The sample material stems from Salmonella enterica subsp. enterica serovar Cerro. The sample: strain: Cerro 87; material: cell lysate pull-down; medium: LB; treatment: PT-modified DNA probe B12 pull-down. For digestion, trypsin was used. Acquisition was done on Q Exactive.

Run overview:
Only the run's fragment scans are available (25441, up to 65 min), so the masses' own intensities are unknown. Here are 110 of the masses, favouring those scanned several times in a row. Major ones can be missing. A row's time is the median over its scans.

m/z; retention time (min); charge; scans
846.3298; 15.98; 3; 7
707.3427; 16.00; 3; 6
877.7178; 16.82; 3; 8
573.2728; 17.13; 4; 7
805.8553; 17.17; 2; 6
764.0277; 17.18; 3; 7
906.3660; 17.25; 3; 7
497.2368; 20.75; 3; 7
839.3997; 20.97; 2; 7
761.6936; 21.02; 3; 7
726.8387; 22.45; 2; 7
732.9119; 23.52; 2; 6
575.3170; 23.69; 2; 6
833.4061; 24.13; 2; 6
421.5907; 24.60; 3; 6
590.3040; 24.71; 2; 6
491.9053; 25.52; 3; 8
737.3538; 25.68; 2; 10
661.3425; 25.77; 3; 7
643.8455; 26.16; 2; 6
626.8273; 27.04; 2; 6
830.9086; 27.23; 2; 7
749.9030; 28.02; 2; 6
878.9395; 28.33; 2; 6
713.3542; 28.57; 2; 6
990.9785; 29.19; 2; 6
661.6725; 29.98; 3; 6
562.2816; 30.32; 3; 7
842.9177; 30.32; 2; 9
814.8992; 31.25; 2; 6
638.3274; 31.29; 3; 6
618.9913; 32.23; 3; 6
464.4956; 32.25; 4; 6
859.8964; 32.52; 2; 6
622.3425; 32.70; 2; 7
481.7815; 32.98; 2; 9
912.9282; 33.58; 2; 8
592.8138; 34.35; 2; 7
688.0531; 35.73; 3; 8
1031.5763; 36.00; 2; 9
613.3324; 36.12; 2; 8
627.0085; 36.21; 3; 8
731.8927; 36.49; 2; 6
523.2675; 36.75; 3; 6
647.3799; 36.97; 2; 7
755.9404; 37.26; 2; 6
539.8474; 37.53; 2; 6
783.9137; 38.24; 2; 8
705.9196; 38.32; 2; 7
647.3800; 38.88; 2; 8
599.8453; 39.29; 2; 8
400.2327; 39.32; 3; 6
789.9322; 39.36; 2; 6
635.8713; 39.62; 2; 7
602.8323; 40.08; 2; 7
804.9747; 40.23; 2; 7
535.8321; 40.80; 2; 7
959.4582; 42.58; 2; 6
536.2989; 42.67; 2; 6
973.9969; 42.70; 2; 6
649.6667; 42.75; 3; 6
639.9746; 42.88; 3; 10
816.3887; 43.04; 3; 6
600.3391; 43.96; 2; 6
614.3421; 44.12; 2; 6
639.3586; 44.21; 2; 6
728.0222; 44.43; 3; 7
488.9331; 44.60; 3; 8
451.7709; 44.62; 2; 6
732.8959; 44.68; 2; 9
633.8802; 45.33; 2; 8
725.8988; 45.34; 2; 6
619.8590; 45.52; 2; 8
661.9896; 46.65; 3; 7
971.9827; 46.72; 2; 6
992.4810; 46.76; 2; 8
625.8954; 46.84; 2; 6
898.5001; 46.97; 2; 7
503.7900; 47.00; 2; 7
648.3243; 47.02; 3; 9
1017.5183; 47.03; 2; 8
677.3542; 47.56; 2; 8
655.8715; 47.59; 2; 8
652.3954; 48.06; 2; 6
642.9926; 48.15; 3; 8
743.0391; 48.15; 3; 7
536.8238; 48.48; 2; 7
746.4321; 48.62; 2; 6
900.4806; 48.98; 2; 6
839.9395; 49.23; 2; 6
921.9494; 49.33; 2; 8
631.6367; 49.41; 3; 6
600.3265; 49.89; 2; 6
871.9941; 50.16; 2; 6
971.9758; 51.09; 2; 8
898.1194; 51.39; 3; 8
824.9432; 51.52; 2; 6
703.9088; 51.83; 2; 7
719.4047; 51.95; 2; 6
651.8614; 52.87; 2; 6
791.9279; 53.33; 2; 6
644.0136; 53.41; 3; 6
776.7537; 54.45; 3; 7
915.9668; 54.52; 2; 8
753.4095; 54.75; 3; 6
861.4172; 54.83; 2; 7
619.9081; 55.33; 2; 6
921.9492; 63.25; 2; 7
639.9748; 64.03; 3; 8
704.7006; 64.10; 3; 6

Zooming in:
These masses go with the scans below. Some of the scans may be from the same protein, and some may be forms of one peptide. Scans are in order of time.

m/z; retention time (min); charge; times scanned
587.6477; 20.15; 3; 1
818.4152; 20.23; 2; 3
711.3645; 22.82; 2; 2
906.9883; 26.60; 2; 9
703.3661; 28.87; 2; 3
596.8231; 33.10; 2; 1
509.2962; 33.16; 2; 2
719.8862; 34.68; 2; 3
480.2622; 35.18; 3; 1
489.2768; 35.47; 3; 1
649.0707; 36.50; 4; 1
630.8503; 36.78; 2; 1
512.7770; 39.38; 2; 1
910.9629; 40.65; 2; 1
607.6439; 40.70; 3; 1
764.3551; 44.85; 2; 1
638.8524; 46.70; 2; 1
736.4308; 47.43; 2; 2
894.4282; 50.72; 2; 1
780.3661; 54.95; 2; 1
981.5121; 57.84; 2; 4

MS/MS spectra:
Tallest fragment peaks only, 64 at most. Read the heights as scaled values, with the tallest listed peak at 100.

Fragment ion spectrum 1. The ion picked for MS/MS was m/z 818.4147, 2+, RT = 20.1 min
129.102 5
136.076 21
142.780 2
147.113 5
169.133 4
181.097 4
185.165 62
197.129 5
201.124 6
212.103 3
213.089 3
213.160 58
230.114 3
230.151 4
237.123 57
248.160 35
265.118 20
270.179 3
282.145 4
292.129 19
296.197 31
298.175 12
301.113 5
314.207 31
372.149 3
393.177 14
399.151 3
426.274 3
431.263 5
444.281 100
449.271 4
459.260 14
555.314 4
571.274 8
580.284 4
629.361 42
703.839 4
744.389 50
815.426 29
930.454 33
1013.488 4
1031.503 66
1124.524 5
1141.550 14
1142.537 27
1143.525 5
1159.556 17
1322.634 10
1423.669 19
Marked peaks: no assignments
Shortlist: unassigned

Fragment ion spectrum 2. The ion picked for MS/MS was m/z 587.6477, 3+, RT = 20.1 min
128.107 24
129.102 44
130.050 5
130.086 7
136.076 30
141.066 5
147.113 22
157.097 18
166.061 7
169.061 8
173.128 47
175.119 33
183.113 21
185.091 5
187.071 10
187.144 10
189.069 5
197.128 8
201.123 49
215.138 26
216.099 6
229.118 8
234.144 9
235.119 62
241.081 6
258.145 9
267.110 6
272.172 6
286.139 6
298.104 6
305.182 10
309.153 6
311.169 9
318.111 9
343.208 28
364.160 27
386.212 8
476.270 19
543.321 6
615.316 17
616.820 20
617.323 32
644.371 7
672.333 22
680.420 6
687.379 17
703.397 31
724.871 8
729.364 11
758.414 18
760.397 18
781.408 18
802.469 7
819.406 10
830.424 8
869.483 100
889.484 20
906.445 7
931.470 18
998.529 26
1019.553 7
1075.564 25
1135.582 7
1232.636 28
Marked peaks: y1 +R (175.119), y3 +PA (343.208), y5 +TV (543.321), y6 +T (644.371), y9 +PGA (869.483), y10 +E (998.529), y11 +H (1135.582), y12 +P (1232.636), y12++ (616.820), b2 +VT (201.123), y13-NH3++ (672.333), b2-H2O (183.113), a2 (173.128), int(PHE) (364.160)
Shortlist:
1. VTLSQPHEPGATTVPAR, probability 99%
From: Beta sliding clamp (dnaN, P26464)

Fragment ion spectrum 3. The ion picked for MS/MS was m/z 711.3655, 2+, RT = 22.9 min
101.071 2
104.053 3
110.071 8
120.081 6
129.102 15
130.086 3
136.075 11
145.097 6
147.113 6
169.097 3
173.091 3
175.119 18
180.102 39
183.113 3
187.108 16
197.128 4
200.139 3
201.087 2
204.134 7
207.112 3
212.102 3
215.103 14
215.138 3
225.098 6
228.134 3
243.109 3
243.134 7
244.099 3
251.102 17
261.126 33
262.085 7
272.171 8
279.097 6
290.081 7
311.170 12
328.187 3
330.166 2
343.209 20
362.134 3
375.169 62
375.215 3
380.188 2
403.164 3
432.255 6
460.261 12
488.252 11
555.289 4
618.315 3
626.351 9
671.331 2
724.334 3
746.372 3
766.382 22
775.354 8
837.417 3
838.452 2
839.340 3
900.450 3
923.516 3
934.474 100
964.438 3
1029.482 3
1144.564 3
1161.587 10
Marked peaks: y1 +R (175.119), y2 +P (272.171), y3 +A (343.209), y5 +PD (555.289), y7 +PN (766.382), y8 +A (837.417), y9 +P (934.474), b2 +LM[Oxidation] (261.126), b3 +N (375.169), b4 +L (488.252), y11-NH3 (1144.564), b2-CH4SO (197.128), b3-CH4SO (311.170), a4 (460.261), int(PA) (169.097), int(NL-CO) (200.139), int(PN) (212.102), int(NL) (228.134), int(M[Oxidation]N) (262.085), imm(M) (104.053)
Shortlist:
1. LM[Oxidation]NLPAPNPDAPR, probability 99%
From: Acetyl-coenzyme A carboxylase carboxyl transferase subunit beta (accD, Q7CQ41)

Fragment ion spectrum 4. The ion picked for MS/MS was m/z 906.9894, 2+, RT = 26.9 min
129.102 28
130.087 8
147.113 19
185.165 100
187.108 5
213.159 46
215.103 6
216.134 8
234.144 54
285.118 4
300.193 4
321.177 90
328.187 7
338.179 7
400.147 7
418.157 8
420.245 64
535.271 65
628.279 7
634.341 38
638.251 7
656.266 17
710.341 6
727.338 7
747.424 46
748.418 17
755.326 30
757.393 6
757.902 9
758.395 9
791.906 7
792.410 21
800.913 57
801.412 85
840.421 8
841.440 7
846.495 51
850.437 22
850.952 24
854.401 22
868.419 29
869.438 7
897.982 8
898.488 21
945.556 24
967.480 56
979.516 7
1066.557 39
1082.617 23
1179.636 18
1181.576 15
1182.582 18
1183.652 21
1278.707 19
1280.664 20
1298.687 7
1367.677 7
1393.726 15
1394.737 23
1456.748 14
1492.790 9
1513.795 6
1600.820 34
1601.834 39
Marked peaks: no assignments
Shortlist: none found

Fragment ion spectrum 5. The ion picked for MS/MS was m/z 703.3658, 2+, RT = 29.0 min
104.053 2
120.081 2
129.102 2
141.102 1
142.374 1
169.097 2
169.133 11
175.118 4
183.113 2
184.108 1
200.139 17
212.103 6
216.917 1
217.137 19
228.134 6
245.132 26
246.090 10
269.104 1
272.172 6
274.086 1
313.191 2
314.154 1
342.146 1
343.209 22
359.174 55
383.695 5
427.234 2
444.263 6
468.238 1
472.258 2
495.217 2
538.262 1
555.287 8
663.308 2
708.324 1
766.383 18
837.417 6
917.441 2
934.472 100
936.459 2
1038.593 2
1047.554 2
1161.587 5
Compared with scan 3, this peptide measures about 16.00 Da lighter. Shared peaks include that scan's y1, y2, y3, y5, y7, y8 and y9. Shifted by that mass: scan 3's b2 to 245.132, b3 to 359.174, b4 to 472.258.
Marked peaks: y1 +R (175.118), y2 +P (272.172), y3 +A (343.209), y5 +PD (555.287), y7 +PN (766.383), y7++ (383.695), y8 +A (837.417), y9 +P (934.472), y10 +L (1047.554), b2 +LM (245.132), b3 +N (359.174), b4 +L (472.258), y5-NH3 (538.262), y9-NH3 (917.441), b3-NH3 (342.146), a2 (217.137), a4 (444.263), int(PA-CO) (141.102), int(PA) (169.097), int(PN-CO) (184.108), int(NL-CO) (200.139), int(PN) (212.103), int(NL) (228.134), int(MN) (246.090), int(PNPDA) (495.217), imm(M) (104.053)
Shortlist:
1. LMNLPAPNPDAPR, probability 99%
From: Acetyl-coenzyme A carboxylase carboxyl transferase subunit beta (accD, Q7CQ41)

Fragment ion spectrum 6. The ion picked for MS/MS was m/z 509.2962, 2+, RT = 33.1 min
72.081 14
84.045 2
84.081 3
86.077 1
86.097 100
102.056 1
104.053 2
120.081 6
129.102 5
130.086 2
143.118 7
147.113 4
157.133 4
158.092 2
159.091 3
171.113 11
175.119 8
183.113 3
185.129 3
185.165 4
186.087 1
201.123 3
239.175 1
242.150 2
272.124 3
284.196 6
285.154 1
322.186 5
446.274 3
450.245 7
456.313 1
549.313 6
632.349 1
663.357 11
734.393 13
Marked peaks: y1 +R (175.119), y4 +AFG (450.245), y5 +V (549.313), y7 +NA (734.393), b2 +GL (171.113), b3 +I (284.196), y1-NH3 (158.092), a2 (143.118), int(NA) (186.087), int(AVA) (242.150), int(NAV) (285.154), imm(V) (72.081), imm(L/I) (86.097), imm(F) (120.081)
Shortlist:
1. GLINAVAFGR, probability 70%
2. anything else, probability 30%
From: Alkene reductase (CVB07_11240, A0A3Y2QPN5), if the peptide is right

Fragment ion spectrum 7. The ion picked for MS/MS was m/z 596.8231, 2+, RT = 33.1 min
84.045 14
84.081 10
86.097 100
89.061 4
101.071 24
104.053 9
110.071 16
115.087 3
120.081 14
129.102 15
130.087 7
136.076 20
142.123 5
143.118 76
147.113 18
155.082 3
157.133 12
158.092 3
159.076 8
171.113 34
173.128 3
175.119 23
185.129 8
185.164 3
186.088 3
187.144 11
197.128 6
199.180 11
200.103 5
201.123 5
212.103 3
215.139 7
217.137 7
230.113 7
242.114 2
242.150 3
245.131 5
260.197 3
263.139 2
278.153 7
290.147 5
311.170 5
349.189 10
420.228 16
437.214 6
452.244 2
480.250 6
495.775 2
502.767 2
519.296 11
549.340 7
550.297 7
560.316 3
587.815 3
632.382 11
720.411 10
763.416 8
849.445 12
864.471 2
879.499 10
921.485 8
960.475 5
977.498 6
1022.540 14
Marked peaks: y1 +K (147.113), y2 +M (278.153), y3 +A (349.189), y4 +A (420.228), y5 +V (519.296), y6 +L (632.382), y7 +M (763.416), y8 +T (864.471), y9 +G (921.485), y10 +T (1022.540), b2 +AV (171.113), y1-H2O (129.102), y1-NH3 (130.087), y9-H2O++ (452.244), y10-H2O++ (502.767), b4-H2O (311.170), a2 (143.118), precursor-H2O++ (587.815), int(TG) (159.076), int(VT-CO) (173.128), int(VT) (201.123), int(ML-CO) (217.137), int(VAA) (242.150), int(ML) (245.131), imm(K-NH3) (84.081), imm(L/I) (86.097), imm(M) (104.053)
Shortlist:
1. AVTGTMLVAAMK, probability 99%

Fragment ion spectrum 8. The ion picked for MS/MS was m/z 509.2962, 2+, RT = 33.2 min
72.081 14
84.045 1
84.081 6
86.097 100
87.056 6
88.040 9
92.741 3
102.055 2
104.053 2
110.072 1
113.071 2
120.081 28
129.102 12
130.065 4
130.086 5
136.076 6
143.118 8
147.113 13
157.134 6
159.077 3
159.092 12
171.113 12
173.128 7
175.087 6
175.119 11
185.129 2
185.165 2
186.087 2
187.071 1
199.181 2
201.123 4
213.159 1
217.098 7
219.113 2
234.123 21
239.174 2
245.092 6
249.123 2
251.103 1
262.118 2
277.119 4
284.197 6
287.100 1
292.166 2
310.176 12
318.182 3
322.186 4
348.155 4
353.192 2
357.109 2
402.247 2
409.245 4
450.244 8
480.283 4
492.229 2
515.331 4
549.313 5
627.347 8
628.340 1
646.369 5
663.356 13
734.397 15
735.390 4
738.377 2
Marked peaks: y1 +R (175.119), y4 +AFG (450.244), y5 +V (549.313), y7 +NA (734.397), b2 +GL (171.113), b3 +I (284.197), a2 (143.118), int(NA) (186.087), int(AF) (219.113), int(VAF) (318.182), imm(V) (72.081), imm(L/I) (86.097), imm(N) (87.056), imm(F) (120.081)
Shortlist:
1. GLINAVAFGR, probability 50%
2. anything else, probability 50%
From: Alkene reductase (CVB07_11240, A0A3Y2QPN5), if the peptide is right

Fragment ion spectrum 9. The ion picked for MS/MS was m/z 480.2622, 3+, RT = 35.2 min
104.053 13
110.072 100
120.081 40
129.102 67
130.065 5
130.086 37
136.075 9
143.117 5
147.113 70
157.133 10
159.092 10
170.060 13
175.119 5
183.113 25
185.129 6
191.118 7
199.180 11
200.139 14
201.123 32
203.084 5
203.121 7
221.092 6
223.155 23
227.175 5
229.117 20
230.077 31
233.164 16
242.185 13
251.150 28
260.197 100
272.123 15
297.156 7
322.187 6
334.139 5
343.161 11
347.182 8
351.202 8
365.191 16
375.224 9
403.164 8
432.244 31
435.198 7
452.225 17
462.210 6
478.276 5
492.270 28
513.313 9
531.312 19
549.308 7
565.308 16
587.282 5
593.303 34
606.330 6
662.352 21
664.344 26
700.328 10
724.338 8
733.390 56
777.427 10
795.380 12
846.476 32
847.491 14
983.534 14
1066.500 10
Marked peaks: y1 +K (147.113), y2 +L (260.197), y3 +D (375.224), y4 +G (432.244), y5 +V (531.312), y6 +M (662.352), y7 +A (733.390), y8 +I (846.476), y9 +H (983.534), y9++ (492.270), b2 +LD (229.117), b3 +N (343.161), b5 +LH (593.303), b5++ (297.156), b7 +IA (777.427), y1-H2O (129.102), y1-NH3 (130.086), y2-H2O (242.185), a2 (201.123), a5 (565.308), int(IA-CO) (157.133), int(IA) (185.129), int(AM) (203.084), int(LH-CO) (223.155), int(DN) (230.077), int(LH) (251.150), int(VGD) (272.123), int(HIA) (322.187), int(NLH) (365.191), int(MVGD) (403.164), int(NLHI) (478.276), imm(M) (104.053), imm(H) (110.072)
Shortlist:
1. LDNLHIAMVGDLK, probability 99%
From: Aspartate carbamoyltransferase catalytic subunit (pyrB, P0A1Z4)

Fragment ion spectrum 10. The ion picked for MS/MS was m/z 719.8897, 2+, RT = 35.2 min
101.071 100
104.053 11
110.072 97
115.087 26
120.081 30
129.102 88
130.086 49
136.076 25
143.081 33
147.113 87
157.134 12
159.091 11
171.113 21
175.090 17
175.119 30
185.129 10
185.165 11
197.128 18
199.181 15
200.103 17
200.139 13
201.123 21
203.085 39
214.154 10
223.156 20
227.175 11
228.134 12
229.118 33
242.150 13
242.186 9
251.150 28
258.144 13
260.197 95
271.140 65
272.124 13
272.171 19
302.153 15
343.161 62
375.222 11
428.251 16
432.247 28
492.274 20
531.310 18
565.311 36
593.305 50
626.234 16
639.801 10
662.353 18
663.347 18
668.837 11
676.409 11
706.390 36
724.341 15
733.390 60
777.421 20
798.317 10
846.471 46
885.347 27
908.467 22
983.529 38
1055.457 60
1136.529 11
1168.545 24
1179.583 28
The same neutral mass as scan 9, at another charge and at about the same time. Shared peaks include that scan's y3, y4, y5, y6, y7, y8, y9 and y9++.
Marked peaks: y1 +K (147.113), y2 +L (260.197), y3 +D (375.222), y4 +G (432.247), y5 +V (531.310), y6 +M (662.353), y7 +A (733.390), y8 +I (846.471), y9 +H (983.529), y9++ (492.274), y12++ +DNL (663.347), b2 +LD (229.118), b3 +N (343.161), b5 +LH (593.305), b6 +I (706.390), b7 +A (777.421), b8 +M (908.467), b11 +VGD (1179.583), y1-H2O (129.102), y1-NH3 (130.086), y2-H2O (242.186), a2 (201.123), a5 (565.311), int(IA-CO) (157.134), int(AM-CO) (175.090), int(IA) (185.129), int(NL-CO) (200.139), int(AM) (203.085), int(LH-CO) (223.156), int(NL) (228.134), int(LH) (251.150), int(VGD) (272.124), int(AMV) (302.153), imm(M) (104.053), imm(H) (110.072)
Shortlist:
1. LDNLHIAMVGDLK, probability 99%
From: Aspartate carbamoyltransferase catalytic subunit (pyrB, P0A1Z4)

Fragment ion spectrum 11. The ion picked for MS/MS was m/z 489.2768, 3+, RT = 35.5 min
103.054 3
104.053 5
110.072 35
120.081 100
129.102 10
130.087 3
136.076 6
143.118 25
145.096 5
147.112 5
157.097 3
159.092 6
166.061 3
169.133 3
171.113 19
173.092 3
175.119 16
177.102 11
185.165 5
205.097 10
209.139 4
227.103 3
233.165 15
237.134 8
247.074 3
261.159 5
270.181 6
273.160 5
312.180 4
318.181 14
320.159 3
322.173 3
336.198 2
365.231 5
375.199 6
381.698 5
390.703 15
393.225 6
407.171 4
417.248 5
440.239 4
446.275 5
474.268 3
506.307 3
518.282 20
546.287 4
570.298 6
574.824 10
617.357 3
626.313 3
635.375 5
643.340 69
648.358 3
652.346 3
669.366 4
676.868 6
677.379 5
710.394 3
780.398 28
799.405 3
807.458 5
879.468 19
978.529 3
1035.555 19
Marked peaks: y1 +R (175.119), y3 +LE (417.248), y4 +E (546.287), y5 +P (643.340), y5++ (322.173), y6 +H (780.398), y6++ (390.703), y7 +V (879.468), y7++ (440.239), y8 +V (978.529), y9 +G (1035.555), y9++ (518.282), y10++ +I (574.824), y11++ +F (648.358), y12++ +G (676.868), b2 +IG (171.113), b3 +F (318.181), y5-NH3 (626.313), y6-H2O++ (381.698), a2 (143.118), int(GV-CO) (129.102), int(GV) (157.097), int(GF-CO) (177.102), int(GF) (205.097), int(VH-CO) (209.139), int(PE) (227.103), int(FI-CO) (233.165), int(VH) (237.134), int(FI) (261.159), int(IGV) (270.181), int(GVVH) (393.225), imm(H) (110.072), imm(F) (120.081)
Shortlist:
1. IGFIGVVHPELER, probability 99%
From: Phenylalanine--tRNA ligase beta subunit (pheT, P15434)

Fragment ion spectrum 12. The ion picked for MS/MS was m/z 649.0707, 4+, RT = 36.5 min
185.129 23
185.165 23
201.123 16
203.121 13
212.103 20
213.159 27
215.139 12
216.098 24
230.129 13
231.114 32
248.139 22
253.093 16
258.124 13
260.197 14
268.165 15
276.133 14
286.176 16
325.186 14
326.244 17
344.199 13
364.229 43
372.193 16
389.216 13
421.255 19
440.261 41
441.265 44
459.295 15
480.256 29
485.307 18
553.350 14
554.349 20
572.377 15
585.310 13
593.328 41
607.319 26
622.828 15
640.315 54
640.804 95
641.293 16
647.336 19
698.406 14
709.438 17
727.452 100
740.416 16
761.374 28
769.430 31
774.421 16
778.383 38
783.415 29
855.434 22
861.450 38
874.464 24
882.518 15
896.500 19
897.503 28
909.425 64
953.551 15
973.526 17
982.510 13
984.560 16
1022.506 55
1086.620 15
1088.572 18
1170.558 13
Marked peaks: y2 +LK (260.197), y4 +QA (459.295), y5 +L (572.377), y6 +H (709.438), y8 +FQ (984.560), b2 +TN (216.098)
Shortlist:
1. TNYDHPNAMDHSLLFQHLQALK, probability 90%
From: Uridine kinase (udk, P67408)

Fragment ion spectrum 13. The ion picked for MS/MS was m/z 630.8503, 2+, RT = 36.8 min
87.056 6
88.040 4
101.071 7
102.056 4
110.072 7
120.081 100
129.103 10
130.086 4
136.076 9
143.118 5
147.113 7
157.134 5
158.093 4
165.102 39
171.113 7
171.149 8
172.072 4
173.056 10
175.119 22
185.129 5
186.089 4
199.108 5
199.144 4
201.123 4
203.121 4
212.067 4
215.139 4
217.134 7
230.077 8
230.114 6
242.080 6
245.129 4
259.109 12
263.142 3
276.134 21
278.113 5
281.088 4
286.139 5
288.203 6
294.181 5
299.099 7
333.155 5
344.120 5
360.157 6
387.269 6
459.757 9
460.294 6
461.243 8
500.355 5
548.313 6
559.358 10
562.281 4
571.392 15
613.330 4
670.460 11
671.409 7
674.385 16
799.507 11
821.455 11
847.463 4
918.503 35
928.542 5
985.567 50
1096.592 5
Marked peaks: y1 +R (175.119), y2 +L (288.203), y3 +V (387.269), y4 +L (500.355), y5 +A (571.392), y6 +V (670.460), y7 +E (799.507), y8 +E (928.542), y9 +G (985.567), b2 +FQ (276.134), b3 +G (333.155), y1-NH3 (158.093), y10-NH3 (1096.592), y10-H2O++ (548.313), b2-NH3 (259.109), int(VA-CO) (143.118), int(AL-CO) (157.134), int(VA) (171.113), int(AL) (185.129), int(QG) (186.089), imm(Q) (101.071), imm(E) (102.056), imm(F) (120.081)
Shortlist:
1. FQGEEVALVLR, probability 99%
From: Ribosome maturation factor RimP (rimP, P67218)

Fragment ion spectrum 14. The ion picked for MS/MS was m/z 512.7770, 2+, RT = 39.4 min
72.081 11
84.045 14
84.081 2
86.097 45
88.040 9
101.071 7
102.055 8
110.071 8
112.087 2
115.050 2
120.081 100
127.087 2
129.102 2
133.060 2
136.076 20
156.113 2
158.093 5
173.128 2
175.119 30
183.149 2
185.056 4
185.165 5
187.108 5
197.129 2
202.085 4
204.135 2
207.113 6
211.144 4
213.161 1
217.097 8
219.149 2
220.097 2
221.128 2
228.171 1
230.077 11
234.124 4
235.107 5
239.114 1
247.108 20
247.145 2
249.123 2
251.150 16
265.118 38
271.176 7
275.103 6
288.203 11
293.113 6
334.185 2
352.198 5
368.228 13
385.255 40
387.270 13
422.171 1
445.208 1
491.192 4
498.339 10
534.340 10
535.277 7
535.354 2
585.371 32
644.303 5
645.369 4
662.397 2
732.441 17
Marked peaks: y1 +R (175.119), y2 +L (288.203), y3 +P (385.255), y4 +L (498.339), y5 +S (585.371), y6 +F (732.441), b2 +EY (293.113), y1-NH3 (158.093), y2-NH3 (271.176), y3-NH3 (368.228), b2-H2O (275.103), b3-H2O (422.171), a1 (102.055), a2 (265.118), int(LP-CO) (183.149), int(FS-CO) (207.113), int(LP) (211.144), int(FS-H2O) (217.097), int(FS) (235.107), imm(E-H2O) (84.045), imm(L/I) (86.097), imm(R-NH3) (112.087), imm(F) (120.081), imm(Y) (136.076)
Shortlist:
1. EYFSLPLR, probability 99%
From: Lipopolysaccharide core heptose(I) kinase WaaP (waaP, Q06995)
Another precursor seems to contribute: LHTYELDQFVLR (3+, m/z 511.94): b2 (251.150), b3 (352.198), y3 (387.270), y4 (534.340), b5 (644.303), y5 (662.397)

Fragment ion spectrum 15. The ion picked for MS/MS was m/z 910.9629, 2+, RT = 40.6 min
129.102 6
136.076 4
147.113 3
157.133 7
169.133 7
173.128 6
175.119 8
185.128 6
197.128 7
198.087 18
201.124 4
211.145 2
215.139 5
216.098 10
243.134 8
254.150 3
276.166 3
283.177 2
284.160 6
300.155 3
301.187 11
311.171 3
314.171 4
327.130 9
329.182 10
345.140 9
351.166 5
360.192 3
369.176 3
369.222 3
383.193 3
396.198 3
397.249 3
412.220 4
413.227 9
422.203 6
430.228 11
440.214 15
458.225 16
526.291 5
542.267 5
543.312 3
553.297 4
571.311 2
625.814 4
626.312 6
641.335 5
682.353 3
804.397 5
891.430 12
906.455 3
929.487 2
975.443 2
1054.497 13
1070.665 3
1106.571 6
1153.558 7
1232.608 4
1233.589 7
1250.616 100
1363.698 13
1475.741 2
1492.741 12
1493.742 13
Marked peaks: y1 +R (175.119), y2 +T (276.166), y3 +H (413.227), y4 +E (542.267), y5 +V (641.335), y6 +Y (804.397), y7 +S (891.430), y8 +Y (1054.497), y9 +V (1153.558), y10 +P (1250.616), y10++ (625.814), y11 +L (1363.698), y11++ (682.353), y12 +E (1492.741), b3 +GSA (216.098), b4 +I (329.182), b5 +E (458.225), b6 +L (571.311), y3-NH3 (396.198), y10-H2O (1232.608), y10-NH3 (1233.589), b3-H2O (198.087), b4-H2O (311.171), b5-H2O (440.214), b6-H2O (553.297), a4 (301.187), a5 (430.228), a6 (543.312), int(AI-CO) (157.133), int(PV-CO) (169.133), int(AI) (185.128), int(PV) (197.128), int(LP) (211.145), int(IE-CO) (215.139), int(IE) (243.134), int(AIE) (314.171), int(PVY) (360.192), imm(Y) (136.076), y12 iso1 (1493.742)
Shortlist:
1. GSAIELPVYSYVEHTR, probability 99%
From: Uridine kinase (udk, P67408)

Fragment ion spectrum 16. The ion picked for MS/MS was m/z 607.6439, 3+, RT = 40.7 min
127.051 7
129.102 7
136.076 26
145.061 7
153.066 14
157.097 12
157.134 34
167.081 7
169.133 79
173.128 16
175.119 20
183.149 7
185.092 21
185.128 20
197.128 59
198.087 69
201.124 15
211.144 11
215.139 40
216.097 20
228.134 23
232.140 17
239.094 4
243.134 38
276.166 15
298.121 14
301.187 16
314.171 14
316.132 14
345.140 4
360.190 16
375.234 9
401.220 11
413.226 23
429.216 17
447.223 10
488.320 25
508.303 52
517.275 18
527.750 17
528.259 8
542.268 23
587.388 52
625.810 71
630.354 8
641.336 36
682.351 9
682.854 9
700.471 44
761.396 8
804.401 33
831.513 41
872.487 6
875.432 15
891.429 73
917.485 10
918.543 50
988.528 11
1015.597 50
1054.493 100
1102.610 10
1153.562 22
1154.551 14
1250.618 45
The same neutral mass as scan 15, at another charge and at about the same time. Recurring here: that scan's y5, y6, y7, y8, y9, y10, y10++ and y11++.
Marked peaks: y1 +R (175.119), y2 +T (276.166), y3 +H (413.226), y4 +E (542.268), y5 +V (641.336), y6 +Y (804.401), y7 +S (891.429), y8 +Y (1054.493), y8++ (527.750), y9 +V (1153.562), y10 +P (1250.618), y10++ (625.810), y11++ +L (682.351), b2 +GS (145.061), b3 +A (216.097), b2-H2O (127.051), b3-H2O (198.087), int(AIE) (314.171), int(PVY) (360.190), int(PVYS) (447.223), imm(Y) (136.076), y11++ iso1 (682.854)
Shortlist:
1. GSAIELPVYSYVEHTR, probability 99%
From: Uridine kinase (udk, P67408)

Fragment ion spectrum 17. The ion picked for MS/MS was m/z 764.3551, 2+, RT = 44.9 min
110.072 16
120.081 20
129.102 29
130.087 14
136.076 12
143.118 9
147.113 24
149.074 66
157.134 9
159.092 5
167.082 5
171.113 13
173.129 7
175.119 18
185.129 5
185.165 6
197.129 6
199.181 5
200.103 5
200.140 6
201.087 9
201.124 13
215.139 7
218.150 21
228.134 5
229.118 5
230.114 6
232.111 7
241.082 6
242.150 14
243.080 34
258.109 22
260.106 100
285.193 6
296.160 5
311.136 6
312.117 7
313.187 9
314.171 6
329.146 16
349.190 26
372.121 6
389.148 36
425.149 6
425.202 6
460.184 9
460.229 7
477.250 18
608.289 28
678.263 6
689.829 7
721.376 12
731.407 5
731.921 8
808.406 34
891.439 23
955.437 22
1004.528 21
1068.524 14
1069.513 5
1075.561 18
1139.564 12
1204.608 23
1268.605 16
Marked peaks: y1 +K (147.113), y2 +A (218.150), y3 +M (349.190), y4 +Q (477.250), y5 +M (608.289), y6 +L (721.376), y7 +S (808.406), y8 +M[Oxidation] (955.437), y9 +L (1068.524), y10 +A (1139.564), y11 +E (1268.605), b2 +MQ (260.106), b3 +E (389.148), b4 +A (460.184), y1-H2O (129.102), y1-NH3 (130.087), y2-H2O (200.140), y2-NH3 (201.124), y8-CH4SO (891.439), y9-CH4SO (1004.528), y10-CH4SO (1075.561), y11-CH4SO (1204.608), y12-H2O++ (689.829), b2-NH3 (243.080), b3-NH3 (372.121), a2 (232.111), int(AL-CO) (157.134), int(AL) (185.129), int(EA) (201.087), int(QE-CO) (230.114), int(QE) (258.109), int(EAL-H2O) (296.160), int(QEA-H2O) (311.136), int(EAL) (314.171), int(QEA) (329.146)
Shortlist:
1. MQEALM[Oxidation]SLMQMAK, probability 99%
From: Acetyl-coenzyme A carboxylase carboxyl transferase subunit beta (accD, Q7CQ41)

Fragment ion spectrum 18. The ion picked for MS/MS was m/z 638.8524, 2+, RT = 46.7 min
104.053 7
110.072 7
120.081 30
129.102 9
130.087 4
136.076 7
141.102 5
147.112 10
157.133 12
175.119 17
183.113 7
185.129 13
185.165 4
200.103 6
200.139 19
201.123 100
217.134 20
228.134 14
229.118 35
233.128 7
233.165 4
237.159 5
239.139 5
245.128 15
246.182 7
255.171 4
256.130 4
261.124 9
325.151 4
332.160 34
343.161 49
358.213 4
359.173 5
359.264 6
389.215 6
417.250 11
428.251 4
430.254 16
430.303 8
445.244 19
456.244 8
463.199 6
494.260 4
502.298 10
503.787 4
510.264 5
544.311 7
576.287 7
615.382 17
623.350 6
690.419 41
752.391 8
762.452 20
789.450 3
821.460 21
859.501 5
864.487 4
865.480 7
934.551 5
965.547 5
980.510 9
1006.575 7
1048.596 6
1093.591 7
Marked peaks: no assignments
Shortlist: unidentified

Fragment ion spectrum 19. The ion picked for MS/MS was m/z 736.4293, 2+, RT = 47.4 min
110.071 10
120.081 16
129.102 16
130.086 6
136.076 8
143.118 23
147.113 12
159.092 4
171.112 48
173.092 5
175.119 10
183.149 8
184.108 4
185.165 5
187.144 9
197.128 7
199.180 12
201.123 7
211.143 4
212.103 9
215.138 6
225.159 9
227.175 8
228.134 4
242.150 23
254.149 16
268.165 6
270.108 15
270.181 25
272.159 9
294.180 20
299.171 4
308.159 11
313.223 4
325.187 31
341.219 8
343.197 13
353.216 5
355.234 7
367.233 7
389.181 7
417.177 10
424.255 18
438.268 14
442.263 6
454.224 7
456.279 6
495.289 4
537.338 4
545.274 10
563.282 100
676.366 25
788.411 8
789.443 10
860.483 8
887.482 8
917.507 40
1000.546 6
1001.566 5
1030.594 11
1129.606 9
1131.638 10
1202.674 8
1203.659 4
Marked peaks: y1 +K (147.113), y2 +F (294.180), y5 +PGD (563.282), y6 +L (676.366), y7 +I (789.443), y8 +A (860.483), y9 +G (917.507), y10 +I (1030.594), y11 +T (1131.638), y12 +A (1202.674), b2 +VA (171.112), b3 +V (270.181), b4 +A (341.219), b5 +T (442.263), y1-H2O (129.102), y1-NH3 (130.086), y5-H2O (545.274), b5-H2O (424.255), b6-H2O (537.338), a2 (143.118), a4 (313.223), int(AT) (173.092), int(LP-CO) (183.149), int(TI-CO) (187.144), int(TI-H2O) (197.128), int(IL-CO) (199.180), int(LP) (211.143), int(TI) (215.138), int(IL) (227.175), int(AVA) (242.150), int(VAT-H2O) (254.149), int(LPG) (268.165), int(PGD) (270.108), int(VAT) (272.159), int(AVAT) (343.197), int(IGAI) (355.234), int(PGDF) (417.177), imm(F) (120.081)
Shortlist:
1. VAVATIGAILPGDFK, probability 99%
From: Phenylalanine--tRNA ligase beta subunit (pheT, P15434)

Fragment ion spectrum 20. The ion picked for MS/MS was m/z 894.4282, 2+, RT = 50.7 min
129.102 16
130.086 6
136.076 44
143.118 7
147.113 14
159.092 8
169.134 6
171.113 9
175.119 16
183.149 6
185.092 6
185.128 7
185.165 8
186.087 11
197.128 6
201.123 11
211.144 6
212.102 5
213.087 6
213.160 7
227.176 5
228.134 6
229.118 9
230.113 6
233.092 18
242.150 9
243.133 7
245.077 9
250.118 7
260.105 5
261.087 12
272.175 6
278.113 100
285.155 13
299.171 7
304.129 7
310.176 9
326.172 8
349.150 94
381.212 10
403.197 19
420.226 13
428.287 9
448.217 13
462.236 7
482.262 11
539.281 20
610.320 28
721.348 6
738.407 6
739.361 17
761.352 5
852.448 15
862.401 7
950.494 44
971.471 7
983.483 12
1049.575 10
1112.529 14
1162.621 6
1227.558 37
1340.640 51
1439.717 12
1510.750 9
Marked peaks: y1 +K (147.113), y2 +Y (310.176), y3 +A (381.212), y4 +T (482.262), y5 +G (539.281), y6 +A (610.320), y7 +E (739.361), y8 +L (852.448), y9 +M (983.483), y10 +E (1112.529), y11 +D (1227.558), y12 +I (1340.640), y13 +V (1439.717), y14 +A (1510.750), b2 +YN (278.113), b3 +A (349.150), b4 +V (448.217), y1-H2O (129.102), y1-NH3 (130.086), y7-H2O (721.348), b2-H2O (260.105), b2-NH3 (261.087), a2 (250.118), a4 (420.226), int(AV-CO) (143.118), int(AV) (171.113), int(VI-CO) (185.165), int(NA) (186.087), int(ID-CO) (201.123), int(AGT-H2O) (212.102), int(VI) (213.160), int(ID) (229.118), int(AGT) (230.113), int(LE) (243.133), int(DE) (245.077), int(NAV) (285.155), imm(Y) (136.076)
Shortlist:
1. YNAVIDEMLEAGTAYK, probability 99%
From: Glutamate--tRNA ligase (gltX, P0A2K3)

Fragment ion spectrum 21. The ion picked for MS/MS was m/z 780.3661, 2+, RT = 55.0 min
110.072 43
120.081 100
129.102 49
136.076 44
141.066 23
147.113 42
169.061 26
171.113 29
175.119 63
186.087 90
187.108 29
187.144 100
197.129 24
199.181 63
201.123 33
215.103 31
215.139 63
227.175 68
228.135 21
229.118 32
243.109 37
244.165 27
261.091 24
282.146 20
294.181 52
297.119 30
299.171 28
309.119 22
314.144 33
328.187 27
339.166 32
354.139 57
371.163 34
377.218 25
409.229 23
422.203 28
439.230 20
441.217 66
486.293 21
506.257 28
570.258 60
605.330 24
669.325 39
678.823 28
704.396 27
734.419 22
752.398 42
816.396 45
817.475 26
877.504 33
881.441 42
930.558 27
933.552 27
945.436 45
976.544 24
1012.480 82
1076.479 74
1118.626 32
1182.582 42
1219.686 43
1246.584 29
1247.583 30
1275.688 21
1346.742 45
Marked peaks: y1 +K (147.113), y2 +F (294.181), y3 +M[Oxidation] (441.217), y4 +E (570.258), y5 +V (669.325), y6 +F (816.396), y7 +E (945.436), y8 +M (1076.479), y10 +GL (1246.584), b2 +AN (186.087), b3 +Q (314.144), b4 +G (371.163), y1-H2O (129.102), y3-CH4SO (377.218), y4-CH4SO (506.257), y5-CH4SO (605.330), y6-CH4SO (752.398), y7-CH4SO (881.441), y8-CH4SO (1012.480), y10-CH4SO (1182.582), y11-H2O++ (678.823), b2-NH3 (169.061), b3-NH3 (297.119), b4-NH3 (354.139), int(QGL) (299.171), imm(F) (120.081), y10 iso1 (1247.583)
Shortlist:
1. ANQGLMEFVEM[Oxidation]FK, probability 65%
2. ANQGIMEFVEM[Oxidation]FK, probability 35%
The I/L forms fit the peaks equally well.

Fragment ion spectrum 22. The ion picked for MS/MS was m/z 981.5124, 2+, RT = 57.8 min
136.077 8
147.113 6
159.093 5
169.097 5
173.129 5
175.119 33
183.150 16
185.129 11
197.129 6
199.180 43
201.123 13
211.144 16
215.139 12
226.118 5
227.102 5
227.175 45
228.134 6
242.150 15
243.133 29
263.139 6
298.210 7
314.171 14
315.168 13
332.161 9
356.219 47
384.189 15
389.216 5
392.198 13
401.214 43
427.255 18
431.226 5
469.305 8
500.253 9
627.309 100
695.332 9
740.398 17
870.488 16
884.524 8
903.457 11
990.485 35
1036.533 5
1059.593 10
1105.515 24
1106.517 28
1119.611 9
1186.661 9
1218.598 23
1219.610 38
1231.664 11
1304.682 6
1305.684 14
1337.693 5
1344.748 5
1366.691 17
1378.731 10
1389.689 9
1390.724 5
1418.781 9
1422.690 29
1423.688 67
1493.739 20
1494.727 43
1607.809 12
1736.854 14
Marked peaks: y1 +R (175.119), y3 +PE (401.214), y5 +PE (627.309), y6 +I (740.398), y7 +Y (903.457), y8 +S (990.485), y9 +D (1105.515), y10 +L (1218.598), y12 +GF (1422.690), y13 +A (1493.739), b2 +II (227.175), b3 +E (356.219), b4 +L (469.305), y3-NH3 (384.189), a2 (199.180), int(IP-CO) (183.150), int(LA) (185.129), int(IP) (211.144), int(IE-CO) (215.139), int(PE) (227.102), int(LAG) (242.150), int(IE) (243.133), int(ELA) (314.171), int(LAGF) (389.216), int(IELA) (427.255), imm(Y) (136.077), y9 iso1 (1106.517)
Shortlist:
1. IIELAGFLDSYIPEPER, probability 99%
From: Elongation factor Tu (tufA, P0A1H5)

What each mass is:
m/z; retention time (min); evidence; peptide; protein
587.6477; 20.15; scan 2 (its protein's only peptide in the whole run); VTLSQPHEPGATTVPAR; dnaN (rests on one peptide)
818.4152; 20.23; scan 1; no label; -
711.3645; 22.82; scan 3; LM[Oxidation]NLPAPNPDAPR; accD
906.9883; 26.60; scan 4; no label; -
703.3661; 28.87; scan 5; LMNLPAPNPDAPR; accD
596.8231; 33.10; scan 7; AVTGTMLVAAMK; -
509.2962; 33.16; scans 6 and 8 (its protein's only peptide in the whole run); GLINAVAFGR (uncertain); Alkene reductase (A0A3Y2QPN5), if the peptide is right (rests on one peptide)
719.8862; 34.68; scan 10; LDNLHIAMVGDLK; pyrB
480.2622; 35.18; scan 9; LDNLHIAMVGDLK; pyrB
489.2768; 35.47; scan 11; IGFIGVVHPELER; pheT
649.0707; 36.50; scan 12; TNYDHPNAMDHSLLFQHLQALK; udk
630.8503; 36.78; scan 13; FQGEEVALVLR; rimP
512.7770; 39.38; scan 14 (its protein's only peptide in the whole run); EYFSLPLR; waaP (rests on one peptide)
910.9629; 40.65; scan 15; GSAIELPVYSYVEHTR; udk
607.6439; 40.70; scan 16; GSAIELPVYSYVEHTR; udk
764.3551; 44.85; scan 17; MQEALM[Oxidation]SLMQMAK; accD
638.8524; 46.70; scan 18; no label; -
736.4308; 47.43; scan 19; VAVATIGAILPGDFK; pheT
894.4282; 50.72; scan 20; YNAVIDEMLEAGTAYK; gltX
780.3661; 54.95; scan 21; ANQGLMEFVEM[Oxidation]FK (I or L uncertain); -
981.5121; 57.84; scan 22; IIELAGFLDSYIPEPER; tufA

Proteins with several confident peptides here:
- Scans 3, 5 and 17: 2 peptides of Acetyl-coenzyme A carboxylase carboxyl transferase subunit beta (accD, Q7CQ41). These scans cover residues 167-179 and 277-289 of its 304 residues.
- Scans 11 and 19: 2 peptides of Phenylalanine--tRNA ligase beta subunit (pheT, P15434). These scans cover residues 90-104 and 659-671 of its 795 residues.
- Scans 12, 15 and 16: 2 peptides of Uridine kinase (udk, P67408). These scans cover residues 64-85 and 87-102 of its 213 residues.